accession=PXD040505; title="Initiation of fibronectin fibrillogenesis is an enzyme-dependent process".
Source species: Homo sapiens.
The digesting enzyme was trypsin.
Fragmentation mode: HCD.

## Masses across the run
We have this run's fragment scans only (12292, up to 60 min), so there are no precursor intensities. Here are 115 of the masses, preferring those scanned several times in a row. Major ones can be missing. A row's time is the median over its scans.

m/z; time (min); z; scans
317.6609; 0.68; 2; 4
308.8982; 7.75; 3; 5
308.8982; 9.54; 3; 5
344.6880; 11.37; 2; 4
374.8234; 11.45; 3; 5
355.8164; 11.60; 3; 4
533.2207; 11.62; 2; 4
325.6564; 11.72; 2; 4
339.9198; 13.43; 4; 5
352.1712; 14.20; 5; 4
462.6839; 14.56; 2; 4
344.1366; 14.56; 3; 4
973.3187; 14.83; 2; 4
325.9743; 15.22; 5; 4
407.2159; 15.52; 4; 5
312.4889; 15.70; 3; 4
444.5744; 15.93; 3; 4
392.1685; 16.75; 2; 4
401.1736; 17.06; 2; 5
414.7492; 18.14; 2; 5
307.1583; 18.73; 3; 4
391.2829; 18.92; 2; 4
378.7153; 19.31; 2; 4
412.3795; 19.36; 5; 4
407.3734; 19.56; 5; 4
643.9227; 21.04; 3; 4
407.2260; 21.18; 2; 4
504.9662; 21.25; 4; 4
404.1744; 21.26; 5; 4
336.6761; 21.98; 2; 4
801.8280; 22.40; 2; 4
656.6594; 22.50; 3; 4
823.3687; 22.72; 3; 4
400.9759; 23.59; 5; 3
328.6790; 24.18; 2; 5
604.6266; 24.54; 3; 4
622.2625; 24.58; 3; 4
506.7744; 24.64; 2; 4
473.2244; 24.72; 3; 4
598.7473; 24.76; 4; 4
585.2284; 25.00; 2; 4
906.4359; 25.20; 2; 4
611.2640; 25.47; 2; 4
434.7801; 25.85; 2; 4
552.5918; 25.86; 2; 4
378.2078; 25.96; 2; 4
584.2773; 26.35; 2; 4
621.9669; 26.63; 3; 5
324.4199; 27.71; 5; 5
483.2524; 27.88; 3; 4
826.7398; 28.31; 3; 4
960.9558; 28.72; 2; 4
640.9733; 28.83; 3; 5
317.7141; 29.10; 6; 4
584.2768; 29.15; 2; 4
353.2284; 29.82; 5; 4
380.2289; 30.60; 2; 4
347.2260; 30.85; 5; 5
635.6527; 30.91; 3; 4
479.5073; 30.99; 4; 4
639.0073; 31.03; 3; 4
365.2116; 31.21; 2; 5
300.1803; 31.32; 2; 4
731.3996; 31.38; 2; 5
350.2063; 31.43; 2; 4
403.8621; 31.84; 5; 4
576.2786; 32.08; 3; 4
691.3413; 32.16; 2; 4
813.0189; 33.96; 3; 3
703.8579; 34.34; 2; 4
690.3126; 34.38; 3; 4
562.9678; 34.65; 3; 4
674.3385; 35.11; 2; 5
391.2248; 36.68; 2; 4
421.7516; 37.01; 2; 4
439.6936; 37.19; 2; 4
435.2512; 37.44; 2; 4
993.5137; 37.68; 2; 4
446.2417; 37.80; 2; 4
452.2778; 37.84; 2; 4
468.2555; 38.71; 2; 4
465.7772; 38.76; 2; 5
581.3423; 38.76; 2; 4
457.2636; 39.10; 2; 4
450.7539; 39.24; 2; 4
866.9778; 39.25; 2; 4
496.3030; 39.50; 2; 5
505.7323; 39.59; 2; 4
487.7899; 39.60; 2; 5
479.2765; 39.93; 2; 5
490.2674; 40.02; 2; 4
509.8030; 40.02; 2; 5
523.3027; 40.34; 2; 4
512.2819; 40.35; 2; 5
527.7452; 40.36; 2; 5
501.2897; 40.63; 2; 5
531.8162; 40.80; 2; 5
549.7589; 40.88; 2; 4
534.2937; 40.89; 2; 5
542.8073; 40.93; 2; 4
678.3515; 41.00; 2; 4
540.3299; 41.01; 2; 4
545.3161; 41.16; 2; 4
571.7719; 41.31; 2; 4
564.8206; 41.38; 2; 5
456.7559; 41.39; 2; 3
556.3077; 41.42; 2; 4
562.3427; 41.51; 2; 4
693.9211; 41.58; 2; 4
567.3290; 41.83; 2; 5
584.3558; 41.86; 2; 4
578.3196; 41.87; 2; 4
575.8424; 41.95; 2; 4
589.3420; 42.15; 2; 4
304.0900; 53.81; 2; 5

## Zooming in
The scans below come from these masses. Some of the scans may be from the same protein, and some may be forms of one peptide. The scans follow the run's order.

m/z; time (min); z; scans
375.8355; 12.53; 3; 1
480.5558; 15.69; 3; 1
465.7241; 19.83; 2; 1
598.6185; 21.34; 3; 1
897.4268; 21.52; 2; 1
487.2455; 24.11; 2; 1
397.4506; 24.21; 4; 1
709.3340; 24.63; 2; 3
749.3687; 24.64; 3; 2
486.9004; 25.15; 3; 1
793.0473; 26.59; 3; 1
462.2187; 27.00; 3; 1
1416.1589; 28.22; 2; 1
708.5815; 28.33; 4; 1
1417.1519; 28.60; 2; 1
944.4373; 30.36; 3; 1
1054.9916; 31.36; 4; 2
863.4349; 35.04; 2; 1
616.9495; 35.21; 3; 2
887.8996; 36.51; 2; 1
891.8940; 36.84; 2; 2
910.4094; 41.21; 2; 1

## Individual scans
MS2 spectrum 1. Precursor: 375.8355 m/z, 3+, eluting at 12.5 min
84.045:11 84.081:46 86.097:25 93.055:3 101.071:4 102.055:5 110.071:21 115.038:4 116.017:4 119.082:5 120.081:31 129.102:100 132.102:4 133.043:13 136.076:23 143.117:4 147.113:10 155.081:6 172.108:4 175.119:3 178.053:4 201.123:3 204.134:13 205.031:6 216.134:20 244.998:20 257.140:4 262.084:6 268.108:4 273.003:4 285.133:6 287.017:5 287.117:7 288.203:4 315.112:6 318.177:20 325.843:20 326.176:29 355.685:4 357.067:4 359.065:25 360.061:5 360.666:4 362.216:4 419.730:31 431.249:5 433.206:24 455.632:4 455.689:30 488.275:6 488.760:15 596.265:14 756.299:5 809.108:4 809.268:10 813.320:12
Top hit: SKPGC[Carbamidomethyl]YDNGK
Certainty: 99%
Protein: Fibronectin (FN1, P02751)
Interpreted peaks:
84.045 11 ?
84.081 46 K-NH3 immonium
86.097 25 ?
93.055 3 ?
101.071 4 ?
102.055 5 ?
110.071 21 ?
115.038 4 ?
116.017 4 ?
119.082 5 ?
120.081 31 ?
129.102 100 y1-H2O+
132.102 4 ?
133.043 13 C(cam) immonium
136.076 23 Y immonium
143.117 4 ?
147.113 10 y1+
155.081 6 ?
172.108 4 ?
175.119 3 ?
178.053 4 ?
201.123 3 ?
204.134 13 y2+
205.031 6 ?
216.134 20 b2+
244.998 20 ?
257.140 4 ?
262.084 6 ?
268.108 4 ?
273.003 4 ?
285.133 6 ?
287.017 5 ?
287.117 7 ?
288.203 4 ?
315.112 6 int PGC[Carbamidomethyl]
318.177 20 y3+
325.843 20 ?
326.176 29 ?
355.685 4 ?
357.067 4 ?
359.065 25 ?
360.061 5 ?
360.666 4 ?
362.216 4 ?
419.730 31 ?
431.249 5 ?
433.206 24 y4+
455.632 4 ?
455.689 30 y8++
488.275 6 ?
488.760 15 ?
596.265 14 y5+
756.299 5 y6+
809.108 4 ?
809.268 10 ?
813.320 12 y7+

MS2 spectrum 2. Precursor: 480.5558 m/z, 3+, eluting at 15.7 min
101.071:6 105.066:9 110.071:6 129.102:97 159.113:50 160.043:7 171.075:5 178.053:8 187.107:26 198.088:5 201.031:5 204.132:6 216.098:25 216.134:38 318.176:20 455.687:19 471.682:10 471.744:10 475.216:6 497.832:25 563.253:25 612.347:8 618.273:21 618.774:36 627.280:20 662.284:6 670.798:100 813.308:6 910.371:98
Relative to scan 1, the neutral mass is about 314.16 Da heavier. The peaks in common include scan 1's y2+, y3+, y7+ and y8++.
Top hit: VSQSKPGC[Carbamidomethyl]YDNGK
Certainty: 99%
Protein: Fibronectin (FN1, P02751)
Interpreted peaks:
101.071 6 Q immonium
105.066 9 ?
110.071 6 ?
129.102 97 y1-H2O+
159.113 50 a2+
160.043 7 ?
171.075 5 ?
178.053 8 ?
187.107 26 b2+
198.088 5 int SQ-H2O
201.031 5 ?
204.132 6 y2+
216.098 25 int SQ
216.134 38 int SK
318.176 20 y3+
455.687 19 y8++
471.682 10 ?
471.744 10 ?
475.216 6 ?
497.832 25 ?
563.253 25 y10++
612.347 8 ?
618.273 21 y11-H2O++
618.774 36 b11++
627.280 20 y11++
662.284 6 y12-NH3++
670.798 100 y12++
813.308 6 y7+
910.371 98 y8+

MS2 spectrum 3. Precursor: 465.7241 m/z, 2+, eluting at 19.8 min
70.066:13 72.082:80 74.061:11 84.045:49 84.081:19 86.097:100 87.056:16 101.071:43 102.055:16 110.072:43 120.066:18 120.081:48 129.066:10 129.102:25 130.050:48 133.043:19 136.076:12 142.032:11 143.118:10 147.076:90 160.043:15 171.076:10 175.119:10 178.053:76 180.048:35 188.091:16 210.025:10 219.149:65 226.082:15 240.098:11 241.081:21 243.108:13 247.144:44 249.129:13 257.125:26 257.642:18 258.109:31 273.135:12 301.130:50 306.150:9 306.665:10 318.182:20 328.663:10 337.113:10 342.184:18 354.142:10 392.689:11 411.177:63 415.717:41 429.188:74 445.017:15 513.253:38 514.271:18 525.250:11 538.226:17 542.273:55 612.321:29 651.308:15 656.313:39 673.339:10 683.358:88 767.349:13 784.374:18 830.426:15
Top hit: HYQINQQ
Certainty: 95%
Protein: Fibronectin (FN1, P02751)
Interpreted peaks:
70.066 13 ?
72.082 80 ?
74.061 11 ?
84.045 49 Q-NH3 immonium
84.081 19 ?
86.097 100 L/I immonium
87.056 16 N immonium
101.071 43 Q immonium
102.055 16 ?
110.072 43 H immonium
120.066 18 ?
120.081 48 ?
129.066 10 y1-H2O+
129.102 25 ?
130.050 48 y1-NH3+
133.043 19 ?
136.076 12 Y immonium
142.032 11 ?
143.118 10 ?
147.076 90 y1+
160.043 15 ?
171.076 10 ?
175.119 10 ?
178.053 76 ?
180.048 35 ?
188.091 16 ?
210.025 10 ?
219.149 65 ?
226.082 15 ?
240.098 11 ?
241.081 21 ?
243.108 13 ?
247.144 44 ?
249.129 13 ?
257.125 26 y2-H2O+
257.642 18 ?
258.109 31 y2-NH3+
273.135 12 a2+
301.130 50 b2+
306.150 9 ?
306.665 10 ?
318.182 20 ?
328.663 10 b5++
337.113 10 ?
342.184 18 ?
354.142 10 ?
392.689 11 b6++
411.177 63 b3-H2O+
415.717 41 ?
429.188 74 b3+
445.017 15 ?
513.253 38 ?
514.271 18 ?
525.250 11 b4-NH3+
538.226 17 ?
542.273 55 b4+
612.321 29 ?
651.308 15 ?
656.313 39 b5+
673.339 10 ?
683.358 88 ?
767.349 13 b6-NH3+
784.374 18 b6+
830.426 15 ?

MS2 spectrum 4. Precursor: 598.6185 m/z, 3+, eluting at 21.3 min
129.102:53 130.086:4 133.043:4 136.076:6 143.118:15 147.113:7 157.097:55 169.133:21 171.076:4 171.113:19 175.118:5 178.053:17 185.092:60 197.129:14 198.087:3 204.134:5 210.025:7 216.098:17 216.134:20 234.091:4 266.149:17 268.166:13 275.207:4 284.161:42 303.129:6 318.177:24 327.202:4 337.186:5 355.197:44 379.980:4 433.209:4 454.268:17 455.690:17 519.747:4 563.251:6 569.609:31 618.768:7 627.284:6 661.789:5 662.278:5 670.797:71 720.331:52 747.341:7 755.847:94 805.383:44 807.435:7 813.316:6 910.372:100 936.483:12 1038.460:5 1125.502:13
Against scan 2, this peptide measures about 354.19 Da heavier. The peaks in common include that scan's y2+, y3+, y7+, y8+, y8++, y10++, y11++ and y12++.
Top hit: SPVAVSQSKPGC[Carbamidomethyl]YDNGK
Certainty: 99%
Protein: Fibronectin (FN1, P02751)
Interpreted peaks:
129.102 53 y1-H2O+
130.086 4 y1-NH3+
133.043 4 C(cam) immonium
136.076 6 Y immonium
143.118 15 int VA-CO
147.113 7 y1+
157.097 55 a2+
169.133 21 int PV-CO
171.076 4 ?
171.113 19 int VA
175.118 5 ?
178.053 17 ?
185.092 60 b2+
197.129 14 int PV
198.087 3 int SQ-H2O
204.134 5 y2+
210.025 7 ?
216.098 17 int SQ
216.134 20 int SK
234.091 4 ?
266.149 17 b3-H2O+
268.166 13 int PVA
275.207 4 ?
284.161 42 b3+
303.129 6 int SQS
318.177 24 y3+
327.202 4 a4+
337.186 5 b4-H2O+
355.197 44 b4+
379.980 4 ?
433.209 4 y4+
454.268 17 b5+
455.690 17 y8++
519.747 4 y9++
563.251 6 y10++
569.609 31 y16+++
618.768 7 y11-NH3++
627.284 6 y11++
661.789 5 y12-H2O++
662.278 5 y12-NH3++
670.797 71 y12++
720.331 52 y13++
747.341 7 y14-NH3++
755.847 94 y14++
805.383 44 y15++
807.435 7 ?
813.316 6 y7+
910.372 100 y8+
936.483 12 ?
1038.460 5 y9+
1125.502 13 y10+

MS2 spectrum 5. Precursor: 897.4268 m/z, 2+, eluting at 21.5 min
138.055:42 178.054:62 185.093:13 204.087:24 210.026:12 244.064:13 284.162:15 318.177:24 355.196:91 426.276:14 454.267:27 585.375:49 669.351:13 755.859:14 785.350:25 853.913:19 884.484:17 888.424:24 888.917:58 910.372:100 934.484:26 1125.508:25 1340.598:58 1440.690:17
The same neutral mass as scan 4, at another charge and at about the same time. Shared peaks include that scan's b2+, b3+, b4+, b5+, y3+, y8+, y10+ and y14++.
Top hit: SPVAVSQSKPGC[Carbamidomethyl]YDNGK
Certainty: 99%
Protein: Fibronectin (FN1, P02751)
Interpreted peaks:
138.055 42 ?
178.054 62 ?
185.093 13 b2+
204.087 24 ?
210.026 12 ?
244.064 13 ?
284.162 15 b3+
318.177 24 y3+
355.196 91 b4+
426.276 14 ?
454.267 27 b5+
585.375 49 ?
669.351 13 b7+
755.859 14 y14++
785.350 25 ?
853.913 19 y16++
884.484 17 b9+
888.424 24 parent-H2O++
888.917 58 parent-NH3++
910.372 100 y8+
934.484 26 ?
1125.508 25 y10+
1340.598 58 y12+
1440.690 17 ?

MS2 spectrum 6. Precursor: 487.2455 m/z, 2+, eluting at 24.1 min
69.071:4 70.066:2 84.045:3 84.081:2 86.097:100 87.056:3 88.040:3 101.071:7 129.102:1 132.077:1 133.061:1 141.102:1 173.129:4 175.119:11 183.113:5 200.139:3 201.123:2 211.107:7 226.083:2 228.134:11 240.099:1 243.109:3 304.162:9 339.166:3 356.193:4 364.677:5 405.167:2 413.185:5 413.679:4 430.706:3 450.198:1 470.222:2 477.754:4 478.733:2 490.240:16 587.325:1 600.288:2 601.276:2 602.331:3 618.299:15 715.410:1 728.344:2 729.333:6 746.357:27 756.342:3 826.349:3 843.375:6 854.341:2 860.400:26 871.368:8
Top hit: INQQWER
Certainty: 99%
Protein: Fibronectin (FN1, P02751)
Interpreted peaks:
69.071 4 ?
70.066 2 ?
84.045 3 E-H2O immonium
84.081 2 ?
86.097 100 L/I immonium
87.056 3 N immonium
88.040 3 ?
101.071 7 Q immonium
129.102 1 ?
132.077 1 ?
133.061 1 ?
141.102 1 ?
173.129 4 ?
175.119 11 y1+
183.113 5 ?
200.139 3 a2+
201.123 2 ?
211.107 7 b2-NH3+
226.083 2 ?
228.134 11 b2+
240.099 1 ?
243.109 3 int NQ
304.162 9 y2+
339.166 3 b3-NH3+
356.193 4 b3+
364.677 5 y5-H2O++
405.167 2 ?
413.185 5 ?
413.679 4 ?
430.706 3 y6++
450.198 1 ?
470.222 2 ?
477.754 4 ?
478.733 2 parent-NH3++
490.240 16 y3+
587.325 1 ?
600.288 2 y4-H2O+
601.276 2 y4-NH3+
602.331 3 ?
618.299 15 y4+
715.410 1 ?
728.344 2 y5-H2O+
729.333 6 y5-NH3+
746.357 27 y5+
756.342 3 ?
826.349 3 ?
843.375 6 y6-NH3+
854.341 2 ?
860.400 26 y6+
871.368 8 ?

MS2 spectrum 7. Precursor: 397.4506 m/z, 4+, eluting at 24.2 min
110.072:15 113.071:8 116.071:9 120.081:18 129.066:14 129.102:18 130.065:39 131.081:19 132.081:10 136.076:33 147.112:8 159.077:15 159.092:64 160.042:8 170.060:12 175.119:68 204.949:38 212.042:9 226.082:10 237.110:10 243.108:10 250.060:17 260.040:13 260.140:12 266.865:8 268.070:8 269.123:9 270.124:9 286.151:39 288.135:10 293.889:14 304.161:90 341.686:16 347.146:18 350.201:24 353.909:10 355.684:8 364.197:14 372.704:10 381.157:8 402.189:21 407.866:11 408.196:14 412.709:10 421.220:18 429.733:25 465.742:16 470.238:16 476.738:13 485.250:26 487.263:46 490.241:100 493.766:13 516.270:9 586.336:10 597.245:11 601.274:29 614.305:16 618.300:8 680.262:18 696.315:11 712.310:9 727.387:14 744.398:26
Compared with scan 6, the neutral mass is about 613.30 Da heavier. The peaks in common include scan 6's y1+, y2+, y3+ and y4+.
Top hit: GKHYQINQQWER
Certainty: 99%
Protein: Fibronectin (FN1, P02751)
Interpreted peaks:
110.072 15 H immonium
113.071 8 ?
116.071 9 ?
120.081 18 ?
129.066 14 ?
129.102 18 ?
130.065 39 ?
131.081 19 ?
132.081 10 ?
136.076 33 Y immonium
147.112 8 ?
159.077 15 ?
159.092 64 W immonium
160.042 8 ?
170.060 12 ?
175.119 68 y1+
204.949 38 ?
212.042 9 ?
226.082 10 ?
237.110 10 y3-NH3++
243.108 10 int NQ
250.060 17 ?
260.040 13 ?
260.140 12 ?
266.865 8 ?
268.070 8 ?
269.123 9 ?
270.124 9 ?
286.151 39 y2-H2O+
288.135 10 ?
293.889 14 ?
304.161 90 y2+
341.686 16 ?
347.146 18 ?
350.201 24 ?
353.909 10 ?
355.684 8 b6-NH3++
364.197 14 b6++
372.704 10 ?
381.157 8 ?
402.189 21 ?
407.866 11 ?
408.196 14 ?
412.709 10 b7-NH3++
421.220 18 b7++
429.733 25 ?
465.742 16 ?
470.238 16 ?
476.738 13 b8-NH3++
485.250 26 b8++
487.263 46 ?
490.241 100 y3+
493.766 13 ?
516.270 9 ?
586.336 10 ?
597.245 11 ?
601.274 29 y4-NH3+
614.305 16 b5+
618.300 8 y4+
680.262 18 ?
696.315 11 ?
712.310 9 ?
727.387 14 b6+
744.398 26 ?

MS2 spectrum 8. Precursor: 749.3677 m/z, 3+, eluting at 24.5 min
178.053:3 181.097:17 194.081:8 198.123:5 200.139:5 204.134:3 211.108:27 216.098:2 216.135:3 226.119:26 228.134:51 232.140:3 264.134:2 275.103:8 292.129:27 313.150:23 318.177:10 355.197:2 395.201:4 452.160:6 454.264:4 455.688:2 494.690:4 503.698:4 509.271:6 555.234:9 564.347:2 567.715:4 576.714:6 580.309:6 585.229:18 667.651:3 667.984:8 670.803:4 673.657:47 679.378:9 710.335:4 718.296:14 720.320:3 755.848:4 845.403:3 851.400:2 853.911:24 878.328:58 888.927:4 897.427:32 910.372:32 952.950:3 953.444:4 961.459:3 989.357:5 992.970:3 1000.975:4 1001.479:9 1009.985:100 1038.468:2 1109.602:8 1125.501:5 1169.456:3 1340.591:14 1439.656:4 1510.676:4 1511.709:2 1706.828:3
Relative to scan 5, the neutral mass is about 452.24 Da heavier. Shared peaks include scan 5's y3+, y8+, y10+, y12+, y14++ and y16++.
Top hit: VQPQSPVAVSQSKPGC[Carbamidomethyl]YDNGK
Certainty: 99%
Protein: Fibronectin (FN1, P02751)
Interpreted peaks:
178.053 3 ?
181.097 17 ?
194.081 8 ?
198.123 5 int QP-CO
200.139 5 a2+
204.134 3 y2+
211.108 27 b2-NH3+
216.098 2 int QS
216.135 3 int SK
226.119 26 int QP
228.134 51 b2+
232.140 3 ?
264.134 2 ?
275.103 8 ?
292.129 27 ?
313.150 23 int PQS
318.177 10 y3+
355.197 2 int SPVA
395.201 4 ?
452.160 6 ?
454.264 4 int PVAVS
455.688 2 y8++
494.690 4 ?
503.698 4 ?
509.271 6 int PQSPV
555.234 9 ?
564.347 2 ?
567.715 4 ?
576.714 6 ?
580.309 6 int PQSPVA
585.229 18 ?
667.651 3 ?
667.984 8 ?
670.803 4 y12++
673.657 47 y19+++
679.378 9 ?
710.335 4 ?
718.296 14 ?
720.320 3 ?
755.848 4 y14++
845.403 3 y16-NH3++
851.400 2 ?
853.911 24 y16++
878.328 58 ?
888.927 4 ?
897.427 32 y17++
910.372 32 y8+
952.950 3 y18-NH3++
953.444 4 y18-NH3++ iso1
961.459 3 y18++
989.357 5 ?
992.970 3 ?
1000.975 4 y19-H2O++
1001.479 9 y19-NH3++
1009.985 100 y19++
1038.468 2 y9+
1109.602 8 ?
1125.501 5 y10+
1169.456 3 ?
1340.591 14 y12+
1439.656 4 y13+
1510.676 4 ?
1511.709 2 ?
1706.828 3 y16+

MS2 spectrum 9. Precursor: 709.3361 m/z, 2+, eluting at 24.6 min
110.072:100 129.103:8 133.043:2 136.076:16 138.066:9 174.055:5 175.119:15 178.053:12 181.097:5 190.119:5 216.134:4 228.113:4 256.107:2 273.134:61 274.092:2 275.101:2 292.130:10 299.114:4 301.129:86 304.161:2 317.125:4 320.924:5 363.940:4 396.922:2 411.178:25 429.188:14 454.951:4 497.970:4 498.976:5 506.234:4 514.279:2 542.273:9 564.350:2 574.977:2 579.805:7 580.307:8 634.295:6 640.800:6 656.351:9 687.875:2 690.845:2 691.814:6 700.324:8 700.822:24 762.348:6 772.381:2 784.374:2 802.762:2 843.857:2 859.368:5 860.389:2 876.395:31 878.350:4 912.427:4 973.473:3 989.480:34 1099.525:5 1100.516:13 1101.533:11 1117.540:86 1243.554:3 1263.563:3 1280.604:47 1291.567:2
Relative to scan 3, this peptide measures about 487.22 Da heavier. Shared peaks include that scan's b2+, b3+, b4+ and b6+. Moved by the same mass: that scan's y1+ to 634.295 (y4+ here).
Top hit: HYQINQQW[Oxidation]ER
Certainty: 90%
Protein: Fibronectin (FN1, P02751)
Interpreted peaks:
110.072 100 H immonium
129.103 8 ?
133.043 2 ?
136.076 16 Y immonium
138.066 9 ?
174.055 5 ?
175.119 15 y1+
178.053 12 ?
181.097 5 ?
190.119 5 ?
216.134 4 ?
228.113 4 ?
256.107 2 ?
273.134 61 a2+
274.092 2 ?
275.101 2 ?
292.130 10 int YQ
299.114 4 ?
301.129 86 b2+
304.161 2 y2+
317.125 4 ?
320.924 5 ?
363.940 4 ?
396.922 2 ?
411.178 25 b3-H2O+
429.188 14 b3+
454.951 4 ?
497.970 4 ?
498.976 5 ?
506.234 4 y3+
514.279 2 a4+
542.273 9 b4+
564.350 2 ?
574.977 2 ?
579.805 7 ?
580.307 8 ?
634.295 6 y4+
640.800 6 y9++
656.351 9 ?
687.875 2 ?
690.845 2 ?
691.814 6 ?
700.324 8 parent-H2O++
700.822 24 parent-NH3++
762.348 6 y5+
772.381 2 ?
784.374 2 b6+
802.762 2 ?
843.857 2 ?
859.368 5 y6-NH3+
860.389 2 ?
876.395 31 y6+
878.350 4 ?
912.427 4 b7+
973.473 3 ?
989.480 34 y7+
1099.525 5 y8-H2O+
1100.516 13 y8-NH3+
1101.533 11 ?
1117.540 86 y8+
1243.554 3 b9+
1263.563 3 ?
1280.604 47 y9+
1291.567 2 ?

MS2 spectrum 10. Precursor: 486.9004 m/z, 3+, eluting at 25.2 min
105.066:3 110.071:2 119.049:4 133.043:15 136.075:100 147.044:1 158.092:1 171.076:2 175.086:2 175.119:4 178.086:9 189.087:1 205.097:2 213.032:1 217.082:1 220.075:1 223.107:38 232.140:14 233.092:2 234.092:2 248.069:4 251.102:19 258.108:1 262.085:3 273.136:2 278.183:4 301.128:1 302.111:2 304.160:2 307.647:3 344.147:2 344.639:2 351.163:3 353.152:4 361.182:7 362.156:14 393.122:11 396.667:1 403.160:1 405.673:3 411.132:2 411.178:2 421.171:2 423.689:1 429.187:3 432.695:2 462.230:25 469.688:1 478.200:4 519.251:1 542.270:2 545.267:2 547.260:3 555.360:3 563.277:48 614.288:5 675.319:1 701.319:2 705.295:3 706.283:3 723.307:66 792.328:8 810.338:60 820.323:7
Against scan 9, this peptide measures about 41.02 Da heavier. Recurring here: scan 9's b2+, b3+, b4+ and y1+. Shifted by that mass: that scan's y3+ to 547.260, y4+ to 675.319.
Top hit: HYQINQQWE[Carbamidomethyl]R
Certainty: 75%
Protein: Fibronectin (FN1, P02751), if the peptide is right
Interpreted peaks:
105.066 3 ?
110.071 2 H immonium
119.049 4 ?
133.043 15 ?
136.075 100 Y immonium
147.044 1 ?
158.092 1 y1-NH3+
171.076 2 ?
175.086 2 ?
175.119 4 y1+
178.086 9 ?
189.087 1 ?
205.097 2 ?
213.032 1 ?
217.082 1 ?
220.075 1 ?
223.107 38 ?
232.140 14 ?
233.092 2 ?
234.092 2 ?
248.069 4 ?
251.102 19 ?
258.108 1 ?
262.085 3 ?
273.136 2 a2+
278.183 4 ?
301.128 1 b2+
302.111 2 ?
304.160 2 ?
307.647 3 ?
344.147 2 ?
344.639 2 ?
351.163 3 ?
353.152 4 ?
361.182 7 y2+
362.156 14 ?
393.122 11 ?
396.667 1 ?
403.160 1 ?
405.673 3 ?
411.132 2 ?
411.178 2 b3-H2O+
421.171 2 ?
423.689 1 ?
429.187 3 b3+
432.695 2 ?
462.230 25 ?
469.688 1 ?
478.200 4 ?
519.251 1 int YQIN
542.270 2 b4+
545.267 2 ?
547.260 3 y3+
555.360 3 ?
563.277 48 ?
614.288 5 ?
675.319 1 y4+
701.319 2 ?
705.295 3 ?
706.283 3 ?
723.307 66 ?
792.328 8 ?
810.338 60 ?
820.323 7 ?

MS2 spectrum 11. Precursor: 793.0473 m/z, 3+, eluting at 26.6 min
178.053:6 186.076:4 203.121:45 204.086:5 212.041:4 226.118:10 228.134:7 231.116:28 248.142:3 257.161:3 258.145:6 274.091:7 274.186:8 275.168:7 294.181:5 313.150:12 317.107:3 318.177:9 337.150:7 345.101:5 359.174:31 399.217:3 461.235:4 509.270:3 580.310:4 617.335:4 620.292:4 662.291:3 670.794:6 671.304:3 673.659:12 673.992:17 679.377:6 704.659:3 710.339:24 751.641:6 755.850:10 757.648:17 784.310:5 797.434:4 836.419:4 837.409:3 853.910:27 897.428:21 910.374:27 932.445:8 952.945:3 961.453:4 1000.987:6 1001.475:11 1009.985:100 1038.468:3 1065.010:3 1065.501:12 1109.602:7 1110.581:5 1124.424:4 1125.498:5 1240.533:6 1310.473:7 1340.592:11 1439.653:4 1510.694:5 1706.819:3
Against scan 8, the neutral mass is about 131.04 Da heavier. Recurring here: scan 8's y13+, y14++, y16+, y16++, y17++, y18++, y19++ and y19+++. Moved by the same mass: scan 8's b2+ to 359.174 (b3+ here).
Top hit: MVQPQSPVAVSQSKPGC[Carbamidomethyl]YDNGK
Certainty: 99%
Protein: Fibronectin (FN1, P02751)
Interpreted peaks:
178.053 6 ?
186.076 4 ?
203.121 45 a2+
204.086 5 ?
212.041 4 ?
226.118 10 int QP
228.134 7 int VQ
231.116 28 b2+
248.142 3 ?
257.161 3 ?
258.145 6 int AVS
274.091 7 ?
274.186 8 ?
275.168 7 ?
294.181 5 ?
313.150 12 int PQS
317.107 3 ?
318.177 9 y3+
337.150 7 ?
345.101 5 ?
359.174 31 b3+
399.217 3 ?
461.235 4 ?
509.270 3 int PQSPV
580.310 4 int PQSPVA
617.335 4 ?
620.292 4 ?
662.291 3 y12-NH3++
670.794 6 y12++
671.304 3 ?
673.659 12 y19+++
673.992 17 y19+++ iso1
679.377 6 ?
704.659 3 ?
710.339 24 ?
751.641 6 ?
755.850 10 y14++
757.648 17 ?
784.310 5 ?
797.434 4 ?
836.419 4 ?
837.409 3 ?
853.910 27 y16++
897.428 21 y17++
910.374 27 y8+
932.445 8 ?
952.945 3 y18-NH3++
961.453 4 y18++
1000.987 6 y19-H2O++
1001.475 11 y19-NH3++
1009.985 100 y19++
1038.468 3 y9+
1065.010 3 y20-H2O++
1065.501 12 y20-NH3++
1109.602 7 ?
1110.581 5 ?
1124.424 4 ?
1125.498 5 y10+
1240.533 6 ?
1310.473 7 ?
1340.592 11 y12+
1439.653 4 y13+
1510.694 5 y14+
1706.819 3 y16+

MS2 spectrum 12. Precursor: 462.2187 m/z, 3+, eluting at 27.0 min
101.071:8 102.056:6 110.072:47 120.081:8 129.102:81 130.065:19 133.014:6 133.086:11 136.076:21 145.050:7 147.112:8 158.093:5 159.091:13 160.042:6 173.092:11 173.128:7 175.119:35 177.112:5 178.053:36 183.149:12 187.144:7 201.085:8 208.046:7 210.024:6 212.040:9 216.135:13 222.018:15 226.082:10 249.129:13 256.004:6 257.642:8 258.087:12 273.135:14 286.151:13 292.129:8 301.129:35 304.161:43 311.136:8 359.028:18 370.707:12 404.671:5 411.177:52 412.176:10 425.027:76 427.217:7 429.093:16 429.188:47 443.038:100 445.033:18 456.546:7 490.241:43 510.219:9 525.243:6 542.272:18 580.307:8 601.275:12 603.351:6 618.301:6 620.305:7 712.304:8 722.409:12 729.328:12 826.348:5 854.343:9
Compared with scan 9, this peptide measures about 33.02 Da lighter. Recurring here: that scan's b2+, b3+, b4+, y1+ and y2+. Shifted by that mass: that scan's y5+ to 729.328.
Top hit: HYQINQ[Ammonia-loss]QWER
Certainty: 60%
Alternative assignments: HYQIN[Ammonia-loss]QQWER, 10%; HYQINQQ[Ammonia-loss]WER, 5%
Localization is not certain.
Protein: Fibronectin (FN1, P02751), if the peptide is right
Interpreted peaks for the leading candidate:
101.071 8 Q immonium
102.056 6 E immonium
110.072 47 H immonium
120.081 8 ?
129.102 81 ?
130.065 19 ?
133.014 6 ?
133.086 11 ?
136.076 21 Y immonium
145.050 7 ?
147.112 8 ?
158.093 5 y1-NH3+
159.091 13 W immonium
160.042 6 ?
173.092 11 ?
173.128 7 ?
175.119 35 y1+
177.112 5 ?
178.053 36 ?
183.149 12 ?
187.144 7 ?
201.085 8 ?
208.046 7 ?
210.024 6 ?
212.040 9 ?
216.135 13 ?
222.018 15 ?
226.082 10 ?
249.129 13 ?
256.004 6 ?
257.642 8 ?
258.087 12 ?
273.135 14 a2+
286.151 13 y2-H2O+
292.129 8 ?
301.129 35 b2+
304.161 43 y2+
311.136 8 ?
359.028 18 ?
370.707 12 ?
404.671 5 ?
411.177 52 b3-H2O+
412.176 10 ?
425.027 76 ?
427.217 7 ?
429.093 16 ?
429.188 47 b3+
443.038 100 ?
445.033 18 ?
456.546 7 parent-NH3+++
490.241 43 y3+
510.219 9 ?
525.243 6 b4-NH3+
542.272 18 b4+
580.307 8 ?
601.275 12 y4-NH3+
603.351 6 ?
618.301 6 y4+
620.305 7 ?
712.304 8 y5-NH3+
722.409 12 ?
729.328 12 y5+
826.348 5 y6-NH3+
854.343 9 ?

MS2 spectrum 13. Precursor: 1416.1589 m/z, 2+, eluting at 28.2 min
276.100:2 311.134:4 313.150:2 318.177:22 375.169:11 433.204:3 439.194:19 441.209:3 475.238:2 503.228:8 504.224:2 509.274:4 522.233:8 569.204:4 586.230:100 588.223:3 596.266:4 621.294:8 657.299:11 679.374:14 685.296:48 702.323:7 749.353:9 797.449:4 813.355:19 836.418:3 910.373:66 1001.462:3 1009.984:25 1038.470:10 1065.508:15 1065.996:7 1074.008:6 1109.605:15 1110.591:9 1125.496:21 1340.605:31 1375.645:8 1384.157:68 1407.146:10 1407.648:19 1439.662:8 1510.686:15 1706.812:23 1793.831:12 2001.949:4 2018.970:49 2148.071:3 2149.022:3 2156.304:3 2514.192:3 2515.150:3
Compared with scan 11, this peptide measures about 454.18 Da heavier. The peaks in common include that scan's y3+, y8+, y12+, y13+ and y14+. Moved by the same mass: scan 11's b2+ to 685.296 (b6+ here), b3+ to 813.355 (b7+ here).
Top hit: [Gln->pyro-Glu]-QAQQM[Oxidation]VQPQSPVAVSQSKPGC[Carbamidomethyl]YDNGK
Certainty: 99%
Protein: Fibronectin (FN1, P02751)
Interpreted peaks:
276.100 2 int QM[Oxidation]
311.134 4 b3+
313.150 2 int PQS
318.177 22 y3+
375.169 11 int QM[Oxidation]V
433.204 3 y4+
439.194 19 b4+
441.209 3 int QPQS
475.238 2 ?
503.228 8 int QQM[Oxidation]V
504.224 2 ?
509.274 4 int PQSPV
522.233 8 b5-CH4SO+
569.204 4 b5-NH3+
586.230 100 b5+
588.223 3 ?
596.266 4 y5+
621.294 8 b6-CH4SO+
657.299 11 a6+
679.374 14 ?
685.296 48 b6+
702.323 7 ?
749.353 9 b7-CH4SO+
797.449 4 ?
813.355 19 b7+
836.418 3 ?
910.373 66 y8+
1001.462 3 y19-NH3++
1009.984 25 ?
1038.470 10 b9+
1065.508 15 y20-NH3++
1065.996 7 ?
1074.008 6 y20++
1109.605 15 ?
1110.591 9 ?
1125.496 21 b10+
1340.605 31 y12+
1375.645 8 b13-NH3+
1384.157 68 parent-CH4SO++
1407.146 10 parent-H2O++
1407.648 19 parent-NH3++
1439.662 8 y13+
1510.686 15 y14+
1706.812 23 b16+
1793.831 12 b17+
2001.949 4 b19-NH3+
2018.970 49 b19+
2148.071 3 ?
2149.022 3 ?
2156.304 3 ?
2514.192 3 ?
2515.150 3 ?

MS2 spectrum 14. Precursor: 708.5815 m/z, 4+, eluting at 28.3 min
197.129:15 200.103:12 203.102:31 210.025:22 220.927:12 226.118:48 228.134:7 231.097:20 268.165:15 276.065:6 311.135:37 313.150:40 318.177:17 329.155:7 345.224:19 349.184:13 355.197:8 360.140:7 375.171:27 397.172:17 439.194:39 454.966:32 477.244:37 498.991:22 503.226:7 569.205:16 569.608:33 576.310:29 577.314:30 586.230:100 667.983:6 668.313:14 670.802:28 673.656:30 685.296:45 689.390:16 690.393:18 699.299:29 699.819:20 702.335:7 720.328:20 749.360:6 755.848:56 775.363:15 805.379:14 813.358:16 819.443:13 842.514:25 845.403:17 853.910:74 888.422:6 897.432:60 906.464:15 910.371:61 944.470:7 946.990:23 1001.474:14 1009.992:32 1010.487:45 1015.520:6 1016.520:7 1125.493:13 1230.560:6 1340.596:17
The same neutral mass as scan 13, in a different charge state and at about the same time. The peaks in common include scan 13's b4+, b5+, b6+, b7+, b10+, y3+, y8+ and y12+.
Top hit: [Gln->pyro-Glu]-QAQQM[Oxidation]VQPQSPVAVSQSKPGC[Carbamidomethyl]YDNGK
Certainty: 99%
Protein: Fibronectin (FN1, P02751)
Interpreted peaks:
197.129 15 int PV
200.103 12 int AQ
203.102 31 ?
210.025 22 ?
220.927 12 ?
226.118 48 int QP
228.134 7 int VQ
231.097 20 ?
268.165 15 int PVA
276.065 6 ?
311.135 37 b3+
313.150 40 int PQS
318.177 17 y3+
329.155 7 ?
345.224 19 ?
349.184 13 ?
355.197 8 int SPVA
360.140 7 ?
375.171 27 int QM[Oxidation]V
397.172 17 ?
439.194 39 b4+
454.966 32 ?
477.244 37 ?
498.991 22 ?
503.226 7 int QQM[Oxidation]V
569.205 16 b5-NH3+
569.608 33 y16+++
576.310 29 ?
577.314 30 ?
586.230 100 b5+
667.983 6 ?
668.313 14 ?
670.802 28 y12++
673.656 30 y19+++
685.296 45 b6+
689.390 16 ?
690.393 18 ?
699.299 29 ?
699.819 20 ?
702.335 7 ?
720.328 20 y13++
749.360 6 y21+++
755.848 56 y14++
775.363 15 ?
805.379 14 y15++
813.358 16 b7+
819.443 13 ?
842.514 25 ?
845.403 17 y16-NH3++
853.910 74 y16++
888.422 6 y17-H2O++
897.432 60 y17++
906.464 15 ?
910.371 61 y8+
944.470 7 ?
946.990 23 ?
1001.474 14 b19-NH3++
1009.992 32 b19++
1010.487 45 b19++ iso1
1015.520 6 ?
1016.520 7 ?
1125.493 13 b10+
1230.560 6 ?
1340.596 17 y12+

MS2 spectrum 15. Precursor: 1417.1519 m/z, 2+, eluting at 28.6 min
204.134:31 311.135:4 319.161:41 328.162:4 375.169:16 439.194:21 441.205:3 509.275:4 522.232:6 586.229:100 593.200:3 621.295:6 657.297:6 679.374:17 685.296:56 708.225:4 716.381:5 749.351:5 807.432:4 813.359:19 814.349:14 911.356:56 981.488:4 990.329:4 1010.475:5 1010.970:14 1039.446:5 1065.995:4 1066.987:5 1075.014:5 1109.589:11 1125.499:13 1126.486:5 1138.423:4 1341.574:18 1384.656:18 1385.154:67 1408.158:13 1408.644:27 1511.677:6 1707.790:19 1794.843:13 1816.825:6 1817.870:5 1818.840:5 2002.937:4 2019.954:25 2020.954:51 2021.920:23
Top hit: QAQQMVQPQSPVAVSQSKPGC[Carbamidomethyl]YDN[Deamidated]GK
Certainty: 90%
Protein: Fibronectin (FN1, P02751)
Interpreted peaks:
204.134 31 y2+
311.135 4 b3-NH3+
319.161 41 y3+
328.162 4 b3+
375.169 16 ?
439.194 21 b4-NH3+
441.205 3 ?
509.275 4 int PQSPV
522.232 6 ?
586.229 100 ?
593.200 3 int PGC[Carbamidomethyl]YD
621.295 6 ?
657.297 6 ?
679.374 17 ?
685.296 56 ?
708.225 4 int PGC[Carbamidomethyl]YDN[Deamidated]
716.381 5 ?
749.351 5 ?
807.432 4 ?
813.359 19 ?
814.349 14 ?
911.356 56 y8+
981.488 4 ?
990.329 4 ?
1010.475 5 y19++
1010.970 14 ?
1039.446 5 y9+
1065.995 4 y20-NH3++
1066.987 5 ?
1075.014 5 ?
1109.589 11 ?
1125.499 13 ?
1126.486 5 y10+
1138.423 4 ?
1341.574 18 y12+
1384.656 18 ?
1385.154 67 ?
1408.158 13 parent-H2O++
1408.644 27 parent-NH3++
1511.677 6 y14+
1707.790 19 y16+
1794.843 13 y17+
1816.825 6 ?
1817.870 5 ?
1818.840 5 ?
2002.937 4 ?
2019.954 25 y19+
2020.954 51 y19+ iso1
2021.920 23 ?

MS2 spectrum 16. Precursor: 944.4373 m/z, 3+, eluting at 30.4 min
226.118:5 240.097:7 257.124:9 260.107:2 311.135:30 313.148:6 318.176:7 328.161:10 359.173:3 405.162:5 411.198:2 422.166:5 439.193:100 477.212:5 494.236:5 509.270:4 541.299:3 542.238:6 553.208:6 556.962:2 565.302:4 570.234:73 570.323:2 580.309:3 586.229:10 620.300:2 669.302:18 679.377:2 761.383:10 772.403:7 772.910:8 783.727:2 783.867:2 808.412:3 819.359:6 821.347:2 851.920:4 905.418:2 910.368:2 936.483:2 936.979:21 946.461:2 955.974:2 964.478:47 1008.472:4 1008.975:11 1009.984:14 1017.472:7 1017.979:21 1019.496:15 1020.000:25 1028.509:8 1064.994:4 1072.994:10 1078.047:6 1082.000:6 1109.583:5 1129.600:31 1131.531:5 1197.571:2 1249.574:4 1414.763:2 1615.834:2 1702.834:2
Top hit: Q[Ammonia-loss]AQQMVQPQSP[Oxidation]VAVSQSKPGC[Carbamidomethyl]YDNGK
Certainty: 20%
Alternative assignments: Q[Ammonia-loss]AQQMVQPQSPVAVSQSKP[Oxidation]GC[Carbamidomethyl]YDNGK, 15%
Localization is not certain.
Protein: Fibronectin (FN1, P02751), if the peptide is right
Interpreted peaks for the leading candidate:
226.118 5 int QP
240.097 7 ?
257.124 9 int QQ
260.107 2 int QM
311.135 30 b3+
313.148 6 int PQS
318.176 7 y3+
328.161 10 int AQQ
359.173 3 int QMV
405.162 5 ?
411.198 2 a4+
422.166 5 b4-NH3+
439.193 100 b4+
477.212 5 ?
494.236 5 ?
509.270 4 ?
541.299 3 ?
542.238 6 a5+
553.208 6 b5-NH3+
556.962 2 ?
565.302 4 ?
570.234 73 b5+
570.323 2 ?
580.309 3 ?
586.229 10 ?
620.300 2 ?
669.302 18 b6+
679.377 2 ?
761.383 10 ?
772.403 7 ?
772.910 8 ?
783.727 2 ?
783.867 2 ?
808.412 3 ?
819.359 6 ?
821.347 2 ?
851.920 4 ?
905.418 2 y17++
910.368 2 y8+
936.483 2 ?
936.979 21 ?
946.461 2 ?
955.974 2 ?
964.478 47 ?
1008.472 4 ?
1008.975 11 y19-H2O++
1009.984 14 b19++
1017.472 7 ?
1017.979 21 y19++
1019.496 15 ?
1020.000 25 ?
1028.509 8 ?
1064.994 4 ?
1072.994 10 y20-H2O++
1078.047 6 ?
1082.000 6 y20++
1109.583 5 ?
1129.600 31 ?
1131.531 5 y21++
1197.571 2 ?
1249.574 4 ?
1414.763 2 ?
1615.834 2 ?
1702.834 2 ?

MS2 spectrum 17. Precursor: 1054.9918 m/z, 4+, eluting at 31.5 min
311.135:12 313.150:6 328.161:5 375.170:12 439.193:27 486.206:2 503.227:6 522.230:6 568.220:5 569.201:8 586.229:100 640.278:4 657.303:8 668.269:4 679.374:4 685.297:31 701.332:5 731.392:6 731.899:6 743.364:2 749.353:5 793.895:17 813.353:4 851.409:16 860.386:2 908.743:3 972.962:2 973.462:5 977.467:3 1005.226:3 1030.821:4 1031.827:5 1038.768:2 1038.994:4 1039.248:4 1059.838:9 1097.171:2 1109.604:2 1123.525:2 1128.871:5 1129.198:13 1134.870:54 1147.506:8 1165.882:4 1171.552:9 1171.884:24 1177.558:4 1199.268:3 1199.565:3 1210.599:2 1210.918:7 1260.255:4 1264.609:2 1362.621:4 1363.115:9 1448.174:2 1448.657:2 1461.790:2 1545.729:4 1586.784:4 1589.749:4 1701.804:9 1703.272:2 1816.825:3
Top hit: QAQQMVQ[Deamidated]PQSPVAVSQSKPGC[Carbamidomethyl]YDN[Deamidated]GKHYQINQQWER
Certainty: 25%
Alternative assignments: QAQQMVQPQSPVAVSQ[Deamidated]SKPGC[Carbamidomethyl]YDN[Deamidated]GKHYQINQQWER, 20%; QAQQMVQPQ[Deamidated]SPVAVSQSKPGC[Carbamidomethyl]YDN[Deamidated]GKHYQINQQWER, 15%; QAQQMVQPQSPVAVSQSKPGC[Carbamidomethyl]YDN[Deamidated]GKHYQINQQWER via the M+1 peak, 15%
Protein: Fibronectin (FN1, P02751), if the peptide is right
Interpreted peaks for the leading candidate:
311.135 12 b3-NH3+
313.150 6 int PQS
328.161 5 b3+
375.170 12 ?
439.193 27 b4-NH3+
486.206 2 ?
503.227 6 ?
522.230 6 ?
568.220 5 ?
569.201 8 ?
586.229 100 ?
640.278 4 ?
657.303 8 ?
668.269 4 ?
679.374 4 ?
685.297 31 ?
701.332 5 y10++
731.392 6 ?
731.899 6 ?
743.364 2 ?
749.353 5 ?
793.895 17 y12++
813.353 4 ?
851.409 16 y13++
860.386 2 y6+
908.743 3 y22+++
972.962 2 ?
973.462 5 ?
977.467 3 ?
1005.226 3 y34++++
1030.821 4 y26+++
1031.827 5 ?
1038.768 2 ?
1038.994 4 ?
1039.248 4 ?
1059.838 9 y27+++
1097.171 2 ?
1109.604 2 ?
1123.525 2 ?
1128.871 5 ?
1129.198 13 ?
1134.870 54 y29+++
1147.506 8 y18++
1165.882 4 ?
1171.552 9 ?
1171.884 24 ?
1177.558 4 ?
1199.268 3 ?
1199.565 3 ?
1210.599 2 ?
1210.918 7 y31+++
1260.255 4 ?
1264.609 2 y9+
1362.621 4 y22++
1363.115 9 y22++ iso1
1448.174 2 ?
1448.657 2 ?
1461.790 2 ?
1545.729 4 y26++
1586.784 4 y12+
1589.749 4 ?
1701.804 9 y13+
1703.272 2 ?
1816.825 3 y14+

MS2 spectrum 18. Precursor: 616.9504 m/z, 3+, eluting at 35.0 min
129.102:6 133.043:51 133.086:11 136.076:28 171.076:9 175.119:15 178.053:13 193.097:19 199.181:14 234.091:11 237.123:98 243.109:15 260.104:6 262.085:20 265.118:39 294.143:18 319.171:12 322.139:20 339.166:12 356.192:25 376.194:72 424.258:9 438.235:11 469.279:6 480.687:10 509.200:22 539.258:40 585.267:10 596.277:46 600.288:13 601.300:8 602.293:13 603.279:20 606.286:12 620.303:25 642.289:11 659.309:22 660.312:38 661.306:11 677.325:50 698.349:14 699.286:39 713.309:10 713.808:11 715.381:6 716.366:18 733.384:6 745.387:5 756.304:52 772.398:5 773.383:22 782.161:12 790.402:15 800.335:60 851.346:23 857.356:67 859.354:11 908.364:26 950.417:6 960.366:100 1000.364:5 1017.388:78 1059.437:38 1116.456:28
Top hit: unidentified

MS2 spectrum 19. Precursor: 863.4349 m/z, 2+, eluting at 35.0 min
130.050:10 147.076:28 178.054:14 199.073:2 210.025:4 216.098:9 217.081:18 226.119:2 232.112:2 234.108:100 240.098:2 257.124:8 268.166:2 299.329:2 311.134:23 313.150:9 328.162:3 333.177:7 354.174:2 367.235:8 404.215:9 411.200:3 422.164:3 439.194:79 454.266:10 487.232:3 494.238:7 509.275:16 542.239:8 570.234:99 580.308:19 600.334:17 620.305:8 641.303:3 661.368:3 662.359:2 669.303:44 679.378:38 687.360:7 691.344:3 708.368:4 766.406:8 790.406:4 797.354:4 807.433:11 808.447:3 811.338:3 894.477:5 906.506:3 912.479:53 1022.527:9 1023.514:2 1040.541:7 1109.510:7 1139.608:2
Top hit: QAQQMVQPQSPVAVSQ
Certainty: 98%
Protein: Fibronectin (FN1, P02751)
Interpreted peaks:
130.050 10 y1-NH3+
147.076 28 y1+
178.054 14 ?
199.073 2 ?
210.025 4 ?
216.098 9 y2-H2O+
217.081 18 y2-NH3+
226.119 2 int QP
232.112 2 ?
234.108 100 y2+
240.098 2 ?
257.124 8 int QQ
268.166 2 int PVA
299.329 2 ?
311.134 23 b3-NH3+
313.150 9 int PQS
328.162 3 b3+
333.177 7 y3+
354.174 2 int QPQ
367.235 8 int PVAV
404.215 9 y4+
411.200 3 ?
422.164 3 ?
439.194 79 b4-NH3+
454.266 10 int PVAVS
487.232 3 int QQMV
494.238 7 ?
509.275 16 int PQSPV
542.239 8 ?
570.234 99 b5-NH3+
580.308 19 int PQSPVA
600.334 17 y6+
620.305 8 ?
641.303 3 ?
661.368 3 ?
662.359 2 ?
669.303 44 b6-NH3+
679.378 38 ?
687.360 7 y7+
691.344 3 ?
708.368 4 ?
766.406 8 ?
790.406 4 ?
797.354 4 b7-NH3+
807.433 11 ?
808.447 3 ?
811.338 3 ?
894.477 5 y9-H2O+
906.506 3 ?
912.479 53 y9+
1022.527 9 y10-H2O+
1023.514 2 y10-NH3+
1040.541 7 y10+
1109.510 7 b10-NH3+
1139.608 2 y11+

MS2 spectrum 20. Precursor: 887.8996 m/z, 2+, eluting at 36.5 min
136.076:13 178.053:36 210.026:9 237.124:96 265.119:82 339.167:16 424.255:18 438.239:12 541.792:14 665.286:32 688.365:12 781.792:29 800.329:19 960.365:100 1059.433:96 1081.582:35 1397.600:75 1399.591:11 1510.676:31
Top hit: TYLGN[Ammonia-loss]ALVC[Carbamidomethyl]TC[Carbamidomethyl]YGGSR
Certainty: 35%
Protein: Fibronectin (FN1, P02751), if the peptide is right
Interpreted peaks:
136.076 13 Y immonium
178.053 36 ?
210.026 9 ?
237.124 96 a2+
265.119 82 b2+
339.167 16 int LGN[Ammonia-loss]A
424.255 18 ?
438.239 12 ?
541.792 14 ?
665.286 32 ?
688.365 12 ?
781.792 29 ?
800.329 19 y7+
960.365 100 y8+
1059.433 96 y9+
1081.582 35 ?
1397.600 75 y13+
1399.591 11 b12+
1510.676 31 y14+

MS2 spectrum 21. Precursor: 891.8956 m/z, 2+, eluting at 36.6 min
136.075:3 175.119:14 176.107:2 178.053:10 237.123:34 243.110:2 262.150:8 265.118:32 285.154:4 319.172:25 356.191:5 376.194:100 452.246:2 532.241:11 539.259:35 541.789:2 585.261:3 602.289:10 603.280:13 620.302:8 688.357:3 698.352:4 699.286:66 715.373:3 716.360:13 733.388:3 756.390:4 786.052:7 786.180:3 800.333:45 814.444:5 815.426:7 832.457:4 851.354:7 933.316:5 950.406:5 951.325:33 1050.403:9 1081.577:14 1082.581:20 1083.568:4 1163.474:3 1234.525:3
Top hit: TYLGNALVC[Trioxidation]TC[Carbamidomethyl]YGGSR
Certainty: 90%
Protein: Fibronectin (FN1, P02751)
Interpreted peaks:
136.075 3 Y immonium
175.119 14 y1+
176.107 2 ?
178.053 10 ?
237.123 34 a2+
243.110 2 int GNA
262.150 8 y2+
265.118 32 b2+
285.154 4 int LGN
319.172 25 y3+
356.191 5 int LGNA
376.194 100 y4+
452.246 2 ?
532.241 11 b5-NH3+
539.259 35 y5+
541.789 2 ?
585.261 3 ?
602.289 10 b6-H2O+
603.280 13 b6-NH3+
620.302 8 b6+
688.357 3 ?
698.352 4 ?
699.286 66 y6+
715.373 3 b7-H2O+
716.360 13 b7-NH3+
733.388 3 b7+
756.390 4 ?
786.052 7 ?
786.180 3 ?
800.333 45 y7+
814.444 5 b8-H2O+
815.426 7 b8-NH3+
832.457 4 b8+
851.354 7 ?
933.316 5 y8-H2O+
950.406 5 ?
951.325 33 y8+
1050.403 9 y9+
1081.577 14 ?
1082.581 20 ?
1083.568 4 ?
1163.474 3 y10+
1234.525 3 y11+

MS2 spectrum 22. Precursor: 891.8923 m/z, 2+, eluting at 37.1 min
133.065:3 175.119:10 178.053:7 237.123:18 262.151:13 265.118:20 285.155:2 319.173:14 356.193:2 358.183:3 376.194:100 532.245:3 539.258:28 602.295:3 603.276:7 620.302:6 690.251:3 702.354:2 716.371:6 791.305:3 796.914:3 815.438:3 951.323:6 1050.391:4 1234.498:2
The same precursor as scan 21. A modification may sit on another residue here, which would move the fragments between the two sites. Shared peaks include scan 21's b6+, y1+, y2+, y3+, y4+, y5+, y8+ and y9+.
Top hit: TYLGNALVC[Carbamidomethyl]TC[Trioxidation]YGGSR
Certainty: 90%
Protein: Fibronectin (FN1, P02751)
Interpreted peaks:
133.065 3 ?
175.119 10 y1+
178.053 7 ?
237.123 18 a2+
262.151 13 y2+
265.118 20 b2+
285.155 2 int LGN
319.173 14 y3+
356.193 2 int LGNA
358.183 3 y4-H2O+
376.194 100 y4+
532.245 3 b5-NH3+
539.258 28 y5+
602.295 3 b6-H2O+
603.276 7 b6-NH3+
620.302 6 b6+
690.251 3 y6+
702.354 2 ?
716.371 6 ?
791.305 3 y7+
796.914 3 ?
815.438 3 b8-NH3+
951.323 6 y8+
1050.391 4 y9+
1234.498 2 ?

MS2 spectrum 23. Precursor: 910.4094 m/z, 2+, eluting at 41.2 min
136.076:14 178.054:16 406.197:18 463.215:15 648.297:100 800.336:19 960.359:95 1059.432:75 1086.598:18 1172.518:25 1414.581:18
Top hit: [Formyl]-TYLGNALVC[Carbamidomethyl]TC[Carbamidomethyl]YGGSR
Certainty: 40%
Protein: Fibronectin (FN1, P02751), if the peptide is right
Interpreted peaks:
136.076 14 Y immonium
178.054 16 ?
406.197 18 b3+
463.215 15 b4+
648.297 100 b6+
800.336 19 y7+
960.359 95 y8+
1059.432 75 y9+
1086.598 18 ?
1172.518 25 y10+
1414.581 18 ?

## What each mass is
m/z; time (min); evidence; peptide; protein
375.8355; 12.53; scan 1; SKPGC[Carbamidomethyl]YDNGK; FN1
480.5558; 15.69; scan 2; VSQSKPGC[Carbamidomethyl]YDNGK; FN1
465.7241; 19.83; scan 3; HYQINQQ; FN1
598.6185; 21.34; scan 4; SPVAVSQSKPGC[Carbamidomethyl]YDNGK; FN1
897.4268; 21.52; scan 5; SPVAVSQSKPGC[Carbamidomethyl]YDNGK; FN1
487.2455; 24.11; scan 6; INQQWER; FN1
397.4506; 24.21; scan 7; GKHYQINQQWER; FN1
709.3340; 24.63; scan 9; HYQINQQW[Oxidation]ER; FN1
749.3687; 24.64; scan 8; VQPQSPVAVSQSKPGC[Carbamidomethyl]YDNGK; FN1
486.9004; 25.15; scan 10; HYQINQQWE[Carbamidomethyl]R (uncertain); FN1, if the peptide is right
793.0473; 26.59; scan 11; MVQPQSPVAVSQSKPGC[Carbamidomethyl]YDNGK; FN1
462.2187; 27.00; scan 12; HYQINQ[Ammonia-loss]QWER (uncertain); FN1, if the peptide is right
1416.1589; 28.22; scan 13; [Gln->pyro-Glu]-QAQQM[Oxidation]VQPQSPVAVSQSKPGC[Carbamidomethyl]YDNGK; FN1
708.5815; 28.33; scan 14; [Gln->pyro-Glu]-QAQQM[Oxidation]VQPQSPVAVSQSKPGC[Carbamidomethyl]YDNGK; FN1
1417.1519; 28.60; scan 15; QAQQMVQPQSPVAVSQSKPGC[Carbamidomethyl]YDN[Deamidated]GK; FN1
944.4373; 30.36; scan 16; Q[Ammonia-loss]AQQMVQPQSP[Oxidation]VAVSQSKPGC[Carbamidomethyl]YDNGK (only a guess); FN1, if the peptide is right
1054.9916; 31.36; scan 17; QAQQMVQ[Deamidated]PQSPVAVSQSKPGC[Carbamidomethyl]YDN[Deamidated]GKHYQINQQWER (only a guess); FN1, if the peptide is right
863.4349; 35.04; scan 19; QAQQMVQPQSPVAVSQ; FN1
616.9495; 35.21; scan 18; unknown; -
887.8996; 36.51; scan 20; TYLGN[Ammonia-loss]ALVC[Carbamidomethyl]TC[Carbamidomethyl]YGGSR (only a guess); FN1, if the peptide is right
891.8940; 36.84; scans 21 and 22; TYLGNALVC[Trioxidation]TC[Carbamidomethyl]YGGSR; FN1
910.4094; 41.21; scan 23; [Formyl]-TYLGNALVC[Carbamidomethyl]TC[Carbamidomethyl]YGGSR (only a guess); FN1, if the peptide is right

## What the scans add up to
- Scans 1, 2, 3, 4, 5, 6, 7, 8, 9, 11, 13, 14, 15, 19, 21 and 22: 12 peptides of Fibronectin (FN1, P02751). These scans cover residues 32-83 of its 2477 residues. Scans 10, 12, 16, 17, 20 and 23 may belong here too.